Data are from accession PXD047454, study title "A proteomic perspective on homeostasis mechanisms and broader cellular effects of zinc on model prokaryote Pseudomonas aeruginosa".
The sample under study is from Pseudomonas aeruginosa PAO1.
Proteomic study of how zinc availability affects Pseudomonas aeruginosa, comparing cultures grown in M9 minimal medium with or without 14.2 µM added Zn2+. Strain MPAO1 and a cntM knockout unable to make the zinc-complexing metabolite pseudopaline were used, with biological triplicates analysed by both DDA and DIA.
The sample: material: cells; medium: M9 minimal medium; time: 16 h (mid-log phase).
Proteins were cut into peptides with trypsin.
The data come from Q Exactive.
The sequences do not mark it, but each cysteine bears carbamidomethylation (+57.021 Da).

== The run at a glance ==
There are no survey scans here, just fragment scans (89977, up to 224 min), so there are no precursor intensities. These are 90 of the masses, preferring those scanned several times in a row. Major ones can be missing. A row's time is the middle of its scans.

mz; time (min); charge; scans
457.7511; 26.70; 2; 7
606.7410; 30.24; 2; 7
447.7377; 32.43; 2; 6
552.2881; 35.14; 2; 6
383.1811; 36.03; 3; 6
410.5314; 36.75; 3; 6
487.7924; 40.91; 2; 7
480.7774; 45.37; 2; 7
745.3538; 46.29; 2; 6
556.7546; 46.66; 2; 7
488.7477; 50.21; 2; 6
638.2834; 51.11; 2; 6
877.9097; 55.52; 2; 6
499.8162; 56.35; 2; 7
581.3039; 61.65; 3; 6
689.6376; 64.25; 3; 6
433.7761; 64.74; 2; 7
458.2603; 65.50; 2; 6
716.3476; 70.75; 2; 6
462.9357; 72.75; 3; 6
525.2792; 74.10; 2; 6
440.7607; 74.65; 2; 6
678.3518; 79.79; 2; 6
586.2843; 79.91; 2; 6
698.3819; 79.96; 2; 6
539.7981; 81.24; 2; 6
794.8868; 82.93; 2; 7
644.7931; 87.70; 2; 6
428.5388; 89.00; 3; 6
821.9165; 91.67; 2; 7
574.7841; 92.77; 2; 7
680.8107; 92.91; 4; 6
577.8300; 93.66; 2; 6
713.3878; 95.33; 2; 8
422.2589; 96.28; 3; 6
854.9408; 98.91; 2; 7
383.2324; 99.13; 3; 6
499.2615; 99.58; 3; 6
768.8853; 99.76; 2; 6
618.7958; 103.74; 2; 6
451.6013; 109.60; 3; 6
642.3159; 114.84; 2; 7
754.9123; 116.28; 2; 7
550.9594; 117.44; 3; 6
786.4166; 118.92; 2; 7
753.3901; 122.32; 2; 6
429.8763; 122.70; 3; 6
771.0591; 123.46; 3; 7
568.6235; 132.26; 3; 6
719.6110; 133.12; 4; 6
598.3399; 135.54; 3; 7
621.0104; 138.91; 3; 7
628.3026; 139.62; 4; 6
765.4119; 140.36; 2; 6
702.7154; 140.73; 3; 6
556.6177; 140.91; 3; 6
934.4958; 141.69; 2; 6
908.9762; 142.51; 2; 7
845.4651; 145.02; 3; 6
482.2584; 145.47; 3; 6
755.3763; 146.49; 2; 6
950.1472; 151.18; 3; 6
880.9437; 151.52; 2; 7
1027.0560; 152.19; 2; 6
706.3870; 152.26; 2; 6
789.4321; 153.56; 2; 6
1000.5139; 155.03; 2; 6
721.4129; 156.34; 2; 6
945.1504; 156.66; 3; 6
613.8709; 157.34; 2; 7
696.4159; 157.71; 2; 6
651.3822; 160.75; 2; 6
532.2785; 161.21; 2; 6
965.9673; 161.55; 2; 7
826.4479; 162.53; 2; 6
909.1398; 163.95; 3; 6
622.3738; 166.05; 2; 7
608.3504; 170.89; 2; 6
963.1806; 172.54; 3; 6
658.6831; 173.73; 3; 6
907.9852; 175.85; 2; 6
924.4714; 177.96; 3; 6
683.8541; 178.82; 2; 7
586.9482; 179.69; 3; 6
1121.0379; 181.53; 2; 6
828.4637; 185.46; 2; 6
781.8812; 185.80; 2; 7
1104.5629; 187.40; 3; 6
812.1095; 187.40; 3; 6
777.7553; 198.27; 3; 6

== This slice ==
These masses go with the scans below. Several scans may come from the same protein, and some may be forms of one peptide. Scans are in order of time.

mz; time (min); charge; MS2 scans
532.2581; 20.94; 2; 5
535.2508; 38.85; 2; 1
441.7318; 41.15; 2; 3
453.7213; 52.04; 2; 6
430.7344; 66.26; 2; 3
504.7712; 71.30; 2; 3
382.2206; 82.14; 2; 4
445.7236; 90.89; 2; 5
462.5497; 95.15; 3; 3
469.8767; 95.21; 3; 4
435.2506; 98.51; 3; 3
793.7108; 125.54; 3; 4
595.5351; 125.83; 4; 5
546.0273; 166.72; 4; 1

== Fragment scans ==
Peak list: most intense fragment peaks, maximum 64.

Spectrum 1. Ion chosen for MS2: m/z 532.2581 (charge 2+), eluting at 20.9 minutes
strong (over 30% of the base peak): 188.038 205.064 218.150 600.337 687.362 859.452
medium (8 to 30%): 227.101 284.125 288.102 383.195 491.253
Ranking:
  GM[+15.9949]TASPEGVAK 0.90
Protein: Thioredoxin peroxidase (PA3529, Q9HY81)
Interpreted peaks:
205.06	b2
218.15	y2
227.10	int. PE
284.13	int. PEG
288.10	b3-H2O
383.20	int. PEGV
600.34	y6
687.36	y7
859.45	y9

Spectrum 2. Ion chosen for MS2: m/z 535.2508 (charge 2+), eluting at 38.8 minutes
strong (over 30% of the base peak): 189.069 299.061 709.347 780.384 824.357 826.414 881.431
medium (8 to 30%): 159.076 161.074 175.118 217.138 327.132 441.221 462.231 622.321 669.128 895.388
Ranking:
  GMTASPEGVAK plus a sodium ion in place of a proton (+21.982 Da), site not determined 0.40
Protein: Thioredoxin peroxidase (PA3529, Q9HY81), if the peptide is right
Interpreted peaks:
159.08	int. AS
161.07	a2
189.07	b2
441.22	y9²⁺
622.32	y6
709.35	y7
780.38	y8
881.43	y9

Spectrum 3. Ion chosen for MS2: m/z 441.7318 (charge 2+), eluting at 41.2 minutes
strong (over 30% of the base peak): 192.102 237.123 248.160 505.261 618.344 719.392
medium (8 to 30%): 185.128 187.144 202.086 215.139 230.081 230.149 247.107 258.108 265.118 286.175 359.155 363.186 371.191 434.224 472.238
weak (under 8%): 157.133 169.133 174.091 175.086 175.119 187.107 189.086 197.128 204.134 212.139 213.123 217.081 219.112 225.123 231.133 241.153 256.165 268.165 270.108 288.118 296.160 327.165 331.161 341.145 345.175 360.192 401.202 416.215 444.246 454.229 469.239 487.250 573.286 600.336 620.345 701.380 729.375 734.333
Ranking:
  YTLAADTK 0.99
Protein: Thioredoxin peroxidase (PA3529, Q9HY81)
Interpreted peaks:
157.13	int. LA-CO
185.13	int. LA
187.14	int. TL-CO
189.09	int. DT-CO
197.13	int. TL-H2O
215.14	int. TL
217.08	int. DT
230.15	y2-H2O
231.13	y2-NH3
237.12	a2
247.11	b2-H2O
248.16	y2
256.17	int. LAA
258.11	int. AAD
265.12	b2
268.17	int. TLA-H2O
270.11	int. ADT-H2O
286.18	int. TLA
288.12	int. ADT
345.18	y3-H2O
359.16	int. AADT
360.19	b3-H2O
363.19	y3
371.19	int. LAAD
416.22	y4-H2O
434.22	y4
487.25	y5-H2O
505.26	y5
600.34	y6-H2O
618.34	y6
701.38	y7-H2O
719.39	y7

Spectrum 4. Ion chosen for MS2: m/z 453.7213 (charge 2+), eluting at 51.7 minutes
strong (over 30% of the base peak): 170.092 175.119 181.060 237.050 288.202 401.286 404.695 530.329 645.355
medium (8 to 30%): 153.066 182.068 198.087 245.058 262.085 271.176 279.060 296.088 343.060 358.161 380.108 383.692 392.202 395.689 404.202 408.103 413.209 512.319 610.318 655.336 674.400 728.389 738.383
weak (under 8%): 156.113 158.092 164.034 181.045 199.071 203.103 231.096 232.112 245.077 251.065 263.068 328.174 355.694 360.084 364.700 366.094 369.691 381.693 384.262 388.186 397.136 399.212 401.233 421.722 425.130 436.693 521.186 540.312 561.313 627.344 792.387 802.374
Ranking:
  NM[+15.9949]DELLR 0.99
Protein: Thioredoxin peroxidase (PA3529, Q9HY81)
Interpreted peaks:
158.09	y1-NH3
175.12	y1
198.09	b2-CH4SO
245.06	b2-NH3
245.08	int. DE
262.09	b2
263.07	int. M[+15.9949]D
271.18	y2-NH3
288.20	y2
358.16	int. DEL
360.08	b3-NH3
384.26	y3-NH3
388.19	y6-NH3²⁺
401.29	y3
421.72	prec-CH4SO²⁺
512.32	y4-H2O
530.33	y4
627.34	y5-H2O
645.36	y5
728.39	y6-CH4SO
792.39	y6

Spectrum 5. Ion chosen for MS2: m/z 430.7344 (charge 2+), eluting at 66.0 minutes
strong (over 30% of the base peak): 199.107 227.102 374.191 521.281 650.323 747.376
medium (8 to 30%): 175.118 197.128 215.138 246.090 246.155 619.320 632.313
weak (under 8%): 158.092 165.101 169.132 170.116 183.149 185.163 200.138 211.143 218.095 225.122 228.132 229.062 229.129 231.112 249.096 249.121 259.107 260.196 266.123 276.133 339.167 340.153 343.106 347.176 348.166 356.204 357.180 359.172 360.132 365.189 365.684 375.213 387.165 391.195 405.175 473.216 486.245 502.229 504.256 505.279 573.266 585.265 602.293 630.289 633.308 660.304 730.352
Ranking:
  IPEFQAR 0.99
Protein: Thioredoxin peroxidase (PA3529, Q9HY81)
Interpreted peaks:
158.09	y1-NH3
175.12	y1
183.15	a2
199.11	int. PE-CO
211.14	b2
227.10	int. PE
229.13	y2-NH3
246.16	y2
276.13	int. FQ
356.20	y3-H2O
365.19	y6-H2O²⁺
374.19	y6²⁺
387.17	int. EFQ-H2O
405.18	int. EFQ
502.23	int. PEFQ
504.26	y4-NH3
521.28	y4
573.27	int. PEFQA
632.31	y5-H2O
650.32	y5
730.35	y6-NH3
747.38	y6

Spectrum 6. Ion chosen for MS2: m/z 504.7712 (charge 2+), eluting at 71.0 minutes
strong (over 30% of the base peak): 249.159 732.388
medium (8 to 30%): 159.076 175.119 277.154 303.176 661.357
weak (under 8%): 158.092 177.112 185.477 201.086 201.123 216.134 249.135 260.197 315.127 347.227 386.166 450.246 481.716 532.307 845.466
Ranking:
  YLAENASKL 0.99
Protein: Thioredoxin peroxidase (PA3529, Q9HY81)
Interpreted peaks:
159.08	int. AS
201.09	int. AE
201.12	y4-NH3²⁺
216.13	int. SK
249.16	a2
260.20	y2
277.15	b2
315.13	int. AEN
347.23	y3
386.17	int. AENA
532.31	y5
661.36	y6
732.39	y7
845.47	y8

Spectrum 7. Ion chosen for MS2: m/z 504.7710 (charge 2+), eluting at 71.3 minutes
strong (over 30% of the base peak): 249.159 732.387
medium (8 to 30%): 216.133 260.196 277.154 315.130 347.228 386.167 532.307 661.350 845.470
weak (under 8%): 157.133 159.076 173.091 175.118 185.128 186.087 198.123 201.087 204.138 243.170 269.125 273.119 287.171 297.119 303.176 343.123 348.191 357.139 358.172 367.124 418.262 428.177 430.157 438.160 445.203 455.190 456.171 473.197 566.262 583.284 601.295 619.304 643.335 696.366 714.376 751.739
The same precursor as scan 6 and at about the same time. Recurring here: that scan's b2, y2, y3, y5, y6, y7 and y8.
Ranking:
  YLAENASKL 0.99
Protein: Thioredoxin peroxidase (PA3529, Q9HY81)
Interpreted peaks:
157.13	int. LA-CO
159.08	int. AS
173.09	int. AE-CO
185.13	int. LA
186.09	int. NA
198.12	int. SK-H2O
201.09	int. AE
216.13	int. SK
243.17	y2-NH3
249.16	a2
260.20	y2
273.12	int. NAS
277.15	b2
287.17	int. ASK
297.12	int. AEN-H2O
315.13	int. AEN
347.23	y3
348.19	b3
386.17	int. AENA
418.26	y4
532.31	y5
643.34	y6-H2O
661.35	y6
714.38	y7-H2O
732.39	y7
845.47	y8

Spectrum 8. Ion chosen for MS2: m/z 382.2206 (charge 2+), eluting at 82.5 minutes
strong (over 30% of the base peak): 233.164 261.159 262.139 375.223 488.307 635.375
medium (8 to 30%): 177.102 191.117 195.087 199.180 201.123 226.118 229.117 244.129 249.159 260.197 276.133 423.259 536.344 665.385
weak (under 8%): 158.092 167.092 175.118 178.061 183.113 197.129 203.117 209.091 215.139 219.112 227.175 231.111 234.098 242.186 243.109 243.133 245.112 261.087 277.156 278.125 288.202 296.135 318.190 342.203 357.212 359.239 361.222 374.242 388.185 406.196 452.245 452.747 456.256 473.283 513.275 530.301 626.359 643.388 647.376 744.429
Ranking:
  GAFLIDK 0.98
Protein: Thioredoxin peroxidase (PA3529, Q9HY81)
Interpreted peaks:
191.12	int. AF-CO
199.18	int. LI-CO
201.12	int. ID-CO
219.11	int. AF
227.18	int. LI
229.12	int. ID
233.16	int. FL-CO
244.13	y2-H2O
245.11	y2-NH3
261.16	int. FL
262.14	y2
276.13	b3
318.19	y5²⁺
342.20	int. LID
357.21	y3-H2O
374.24	int. FLI
375.22	y3
488.31	y4
635.38	y5
Looks chimeric with: GFGHTLGNALR [z=3] - y1 175.12, y2 288.20, y3 359.24, y4 473.28, y5 530.30, y6 643.39, y7 744.43

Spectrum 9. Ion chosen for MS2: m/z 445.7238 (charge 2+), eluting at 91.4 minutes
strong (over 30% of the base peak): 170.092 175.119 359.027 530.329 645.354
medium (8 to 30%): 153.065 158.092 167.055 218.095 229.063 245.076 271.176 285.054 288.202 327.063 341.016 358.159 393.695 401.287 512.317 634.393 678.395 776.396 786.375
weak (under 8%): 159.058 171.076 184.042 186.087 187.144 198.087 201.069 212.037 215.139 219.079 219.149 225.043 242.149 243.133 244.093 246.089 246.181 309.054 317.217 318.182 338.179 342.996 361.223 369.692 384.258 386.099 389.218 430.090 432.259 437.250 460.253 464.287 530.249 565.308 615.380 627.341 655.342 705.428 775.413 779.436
Compared with scan 4, this peptide measures about 16.00 Da lighter. Shared peaks include that scan's y1, y2, y3, y4 and y5. Shifted by that mass: that scan's b2 to 246.09, y6 to 776.40.
Ranking:
  NMDELLR 0.99
Protein: Thioredoxin peroxidase (PA3529, Q9HY81)
Interpreted peaks:
158.09	y1-NH3
175.12	y1
215.14	int. EL-CO
218.10	a2
229.06	b2-NH3
243.13	int. EL
245.08	int. DE
246.09	b2
271.18	y2-NH3
288.20	y2
358.16	int. DEL
384.26	y3-NH3
401.29	y3
512.32	y4-H2O
530.33	y4
627.34	y5-H2O
645.35	y5
776.40	y6

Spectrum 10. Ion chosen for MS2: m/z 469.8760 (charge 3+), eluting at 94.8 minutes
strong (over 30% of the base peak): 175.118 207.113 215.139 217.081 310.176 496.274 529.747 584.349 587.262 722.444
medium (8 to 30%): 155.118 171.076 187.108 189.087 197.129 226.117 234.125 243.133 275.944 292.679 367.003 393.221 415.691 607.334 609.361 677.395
Ranking:
  AYDVESDGGVAFR and a sodium ion in place of a proton (+21.982 Da), position not fixed by the fragments 0.35
Protein: Thioredoxin peroxidase (PA3529, Q9HY81), if the peptide is right
Interpreted peaks:
175.12	y1
207.11	a2
393.22	y3
415.69	y8²⁺
529.75	y10²⁺
587.26	y11²⁺

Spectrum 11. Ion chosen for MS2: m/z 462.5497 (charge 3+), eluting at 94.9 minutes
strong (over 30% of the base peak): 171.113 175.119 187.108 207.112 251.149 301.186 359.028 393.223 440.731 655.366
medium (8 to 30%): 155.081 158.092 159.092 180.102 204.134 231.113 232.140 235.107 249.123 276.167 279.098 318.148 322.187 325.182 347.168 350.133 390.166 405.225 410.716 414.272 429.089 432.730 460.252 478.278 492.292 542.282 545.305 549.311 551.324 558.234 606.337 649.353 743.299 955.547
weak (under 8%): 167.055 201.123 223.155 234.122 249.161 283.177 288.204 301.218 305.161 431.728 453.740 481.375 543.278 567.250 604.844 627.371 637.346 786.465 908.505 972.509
Ranking:
  AYDVESDGGVAFR 0.99
Protein: Thioredoxin peroxidase (PA3529, Q9HY81)
Interpreted peaks:
158.09	y1-NH3
175.12	y1
207.11	a2
235.11	b2
305.16	y2-NH3
322.19	y2
350.13	b3
393.22	y3
492.29	y4
549.31	y5
606.34	y6
Looks chimeric with: IGIM[+15.9949]PGHIHLPGK [z=3] - b2 171.11, y2 204.13, y3 301.19, y4 414.27, y9 955.55, b9 972.51

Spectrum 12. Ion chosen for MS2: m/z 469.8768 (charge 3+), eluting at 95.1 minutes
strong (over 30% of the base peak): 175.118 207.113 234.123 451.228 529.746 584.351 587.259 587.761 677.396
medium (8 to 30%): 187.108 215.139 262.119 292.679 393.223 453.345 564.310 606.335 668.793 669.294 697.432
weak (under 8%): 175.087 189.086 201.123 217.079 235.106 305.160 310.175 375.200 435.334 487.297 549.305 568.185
Compared with scan 11, this peptide measures about 21.98 Da heavier. Recurring here: that scan's b2, y1, y3 and y6.
Ranking:
  AYDVESDGGVAFR with a sodium ion in place of a proton (+21.982 Da); the site is not settled 0.90
Protein: Thioredoxin peroxidase (PA3529, Q9HY81)
Interpreted peaks:
175.12	y1
207.11	a2
235.11	b2
305.16	y2-NH3
375.20	int. GVAF
393.22	y3
529.75	y10²⁺
587.26	y11²⁺
587.76	y11²⁺+i
606.34	y6
668.79	y12²⁺
669.29	y12²⁺+i

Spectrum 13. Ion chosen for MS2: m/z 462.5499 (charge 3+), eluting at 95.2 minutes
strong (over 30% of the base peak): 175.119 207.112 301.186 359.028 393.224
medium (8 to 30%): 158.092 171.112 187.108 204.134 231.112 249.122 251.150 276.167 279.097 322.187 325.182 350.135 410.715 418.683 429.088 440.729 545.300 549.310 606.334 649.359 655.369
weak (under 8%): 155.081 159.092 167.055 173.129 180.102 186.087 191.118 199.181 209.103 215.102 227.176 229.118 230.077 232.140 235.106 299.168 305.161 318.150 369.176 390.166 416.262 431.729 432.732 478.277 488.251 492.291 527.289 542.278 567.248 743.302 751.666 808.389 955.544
Same precursor as scan 11 and at about the same time. Shared peaks include that scan's b2, b3, y1, y2, y3, y4, y5 and y6.
Ranking:
  AYDVESDGGVAFR 0.99
Protein: Thioredoxin peroxidase (PA3529, Q9HY81)
Interpreted peaks:
158.09	y1-NH3
175.12	y1
207.11	a2
230.08	int. DGG
235.11	b2
305.16	y2-NH3
322.19	y2
350.14	b3
393.22	y3
492.29	y4
549.31	y5
606.33	y6
808.39	y8

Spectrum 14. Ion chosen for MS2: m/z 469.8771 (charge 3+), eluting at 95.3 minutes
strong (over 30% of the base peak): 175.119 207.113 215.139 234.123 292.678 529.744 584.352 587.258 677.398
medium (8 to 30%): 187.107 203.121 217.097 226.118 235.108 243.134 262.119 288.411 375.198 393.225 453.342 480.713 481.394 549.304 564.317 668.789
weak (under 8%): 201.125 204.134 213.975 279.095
The same precursor as scan 12 and at about the same time. The peaks in common include scan 12's b2, y1, y3, y10²⁺, y11²⁺ and y12²⁺.
Ranking:
  AYDVESDGGVAFR, carrying a sodium ion in place of a proton (+21.982 Da) at an undetermined site 0.90
Protein: Thioredoxin peroxidase (PA3529, Q9HY81)
Interpreted peaks:
175.12	y1
207.11	a2
217.10	b2-H2O
235.11	b2
279.10	int. YD
393.23	y3
529.74	y10²⁺
549.30	y5
587.26	y11²⁺
668.79	y12²⁺

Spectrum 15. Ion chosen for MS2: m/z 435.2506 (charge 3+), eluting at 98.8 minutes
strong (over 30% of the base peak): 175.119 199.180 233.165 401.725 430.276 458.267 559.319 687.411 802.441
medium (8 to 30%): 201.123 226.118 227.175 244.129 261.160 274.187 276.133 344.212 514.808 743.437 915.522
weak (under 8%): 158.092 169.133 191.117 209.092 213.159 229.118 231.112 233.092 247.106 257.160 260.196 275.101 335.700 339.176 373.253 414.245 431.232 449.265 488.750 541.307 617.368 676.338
Against scan 8, this peptide measures about 540.30 Da heavier. The peaks in common include scan 8's b3. Shifted by that mass: scan 8's y2 to 802.44 (y7 here), y3 to 915.52 (y8 here).
Ranking:
  GAFLIDKEGVVR 0.99
Protein: Thioredoxin peroxidase (PA3529, Q9HY81)
Interpreted peaks:
158.09	y1-NH3
175.12	y1
199.18	int. LI-CO
201.12	int. ID-CO
227.18	int. LI
229.12	int. ID
233.17	int. FL-CO
244.13	int. DK
257.16	y2-NH3
261.16	int. FL
274.19	y2
276.13	b3
335.70	y6-NH3²⁺
344.21	y6²⁺
373.25	y3
401.73	y7²⁺
430.28	y4
449.27	y8-H2O²⁺
458.27	y8²⁺
514.81	y9²⁺
541.31	y5-H2O
559.32	y5
687.41	y6
802.44	y7
915.52	y8

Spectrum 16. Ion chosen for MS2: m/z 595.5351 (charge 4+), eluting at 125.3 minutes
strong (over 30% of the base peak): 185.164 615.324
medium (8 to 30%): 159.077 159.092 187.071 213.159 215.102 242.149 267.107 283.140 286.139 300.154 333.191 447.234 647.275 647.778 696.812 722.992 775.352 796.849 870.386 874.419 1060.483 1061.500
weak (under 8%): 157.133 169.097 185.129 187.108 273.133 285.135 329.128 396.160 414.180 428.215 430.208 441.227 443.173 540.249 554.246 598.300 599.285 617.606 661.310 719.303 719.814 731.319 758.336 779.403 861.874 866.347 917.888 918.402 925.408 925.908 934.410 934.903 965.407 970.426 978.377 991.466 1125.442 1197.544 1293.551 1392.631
Ranking:
  LVDALQFHEEHGEVCPANWK 0.99
Protein: Thioredoxin peroxidase (PA3529, Q9HY81)
Interpreted peaks:
157.13	int. AL-CO
159.08	int. DA-CO
159.09	imm(W)
169.10	int. PA
185.13	int. AL
185.16	a2
187.07	int. DA
187.11	int. VD-CO
213.16	b2
215.10	int. VD
242.15	int. LQ
267.11	int. HE
283.14	int. PAN
285.14	int. FH
286.14	int. VDA
300.15	int. DAL
329.13	int. CPA
333.19	y2
414.18	int. FHE
428.22	int. DALQ
430.21	y3-NH3
443.17	int. CPAN
447.23	y3
598.30	y5-NH3
615.32	y5
722.99	y18³⁺
775.35	y6
796.85	y13²⁺
861.87	y14-NH3²⁺
870.39	y14²⁺
874.42	y7
925.41	y15-H2O²⁺
925.91	y15-H2O²⁺+i
934.41	y15²⁺
1060.48	y9
1197.54	y10

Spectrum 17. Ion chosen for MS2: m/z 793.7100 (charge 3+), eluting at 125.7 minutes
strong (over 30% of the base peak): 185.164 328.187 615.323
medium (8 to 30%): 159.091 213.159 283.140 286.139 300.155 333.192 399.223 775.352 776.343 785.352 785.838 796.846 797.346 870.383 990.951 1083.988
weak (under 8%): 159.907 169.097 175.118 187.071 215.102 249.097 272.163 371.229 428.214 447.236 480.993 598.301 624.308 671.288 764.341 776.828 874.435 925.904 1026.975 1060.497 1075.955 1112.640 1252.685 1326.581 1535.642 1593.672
Same neutral mass as scan 16, at another charge and at about the same time. The peaks in common include scan 16's y2, y3, y5, y6, y7, y9, y13²⁺ and y14²⁺.
Ranking:
  LVDALQFHEEHGEVCPANWK 0.99
Protein: Thioredoxin peroxidase (PA3529, Q9HY81)
Interpreted peaks:
159.09	imm(W)
169.10	int. PA
185.16	a2
187.07	int. DA
213.16	b2
215.10	int. VD
283.14	int. PAN
286.14	int. VDA
300.16	int. DAL
328.19	b3
333.19	y2
371.23	a4
399.22	b4
428.21	int. DALQ
447.24	y3
598.30	y5-NH3
615.32	y5
775.35	y6
796.85	y13²⁺
797.35	y13²⁺+i
870.38	y14²⁺
874.44	y7
925.90	y15-NH3²⁺
990.95	y16²⁺
1060.50	y9
1083.99	y18²⁺
1326.58	y11

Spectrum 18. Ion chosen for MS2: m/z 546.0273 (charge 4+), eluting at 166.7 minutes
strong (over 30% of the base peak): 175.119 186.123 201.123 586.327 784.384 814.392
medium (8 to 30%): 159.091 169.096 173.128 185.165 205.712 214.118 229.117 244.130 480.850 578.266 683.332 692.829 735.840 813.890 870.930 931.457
Ranking:
  NVEVIGVSIDSHFTHNAWR 0.90
Protein: Thioredoxin peroxidase (PA3529, Q9HY81)
Interpreted peaks:
159.09	imm(W)
173.13	int. SI-CO
175.12	y1
186.12	a2
201.12	int. SI
214.12	b2
229.12	int. VE
244.13	int. GVS
578.27	y9²⁺
683.33	y5
735.84	y12²⁺
784.38	y6
813.89	y14²⁺
931.46	y7

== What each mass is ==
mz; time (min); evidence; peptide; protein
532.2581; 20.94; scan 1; GM[+15.9949]TASPEGVAK; Thioredoxin peroxidase (Q9HY81)
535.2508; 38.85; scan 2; GMTASPEGVAK, carrying a sodium ion in place of a proton (+21.982 Da) at an undetermined site (only a guess); Thioredoxin peroxidase (Q9HY81), if the peptide is right
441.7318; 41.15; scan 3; YTLAADTK; Thioredoxin peroxidase (Q9HY81)
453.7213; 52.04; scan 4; NM[+15.9949]DELLR; Thioredoxin peroxidase (Q9HY81)
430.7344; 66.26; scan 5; IPEFQAR; Thioredoxin peroxidase (Q9HY81)
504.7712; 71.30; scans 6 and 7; YLAENASKL; Thioredoxin peroxidase (Q9HY81)
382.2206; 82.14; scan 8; GAFLIDK; Thioredoxin peroxidase (Q9HY81)
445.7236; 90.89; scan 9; NMDELLR; Thioredoxin peroxidase (Q9HY81)
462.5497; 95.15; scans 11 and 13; AYDVESDGGVAFR; Thioredoxin peroxidase (Q9HY81)
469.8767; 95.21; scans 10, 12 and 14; AYDVESDGGVAFR with a sodium ion in place of a proton (+21.982 Da) (unlocalised); Thioredoxin peroxidase (Q9HY81)
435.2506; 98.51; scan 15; GAFLIDKEGVVR; Thioredoxin peroxidase (Q9HY81)
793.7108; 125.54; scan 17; LVDALQFHEEHGEVCPANWK; Thioredoxin peroxidase (Q9HY81)
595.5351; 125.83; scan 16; LVDALQFHEEHGEVCPANWK; Thioredoxin peroxidase (Q9HY81)
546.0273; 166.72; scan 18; NVEVIGVSIDSHFTHNAWR; Thioredoxin peroxidase (Q9HY81)

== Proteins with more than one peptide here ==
- Scans 1, 3, 4, 5, 6, 7, 8, 9, 11, 12, 13, 14, 15, 16, 17 and 18: 10 peptides of Thioredoxin peroxidase (PA3529, Q9HY81). These scans cover residues 62-87, 101-108, 114-138, 150-176 and 181-200 of its 200 residues. Scans 2 and 10 may belong here too.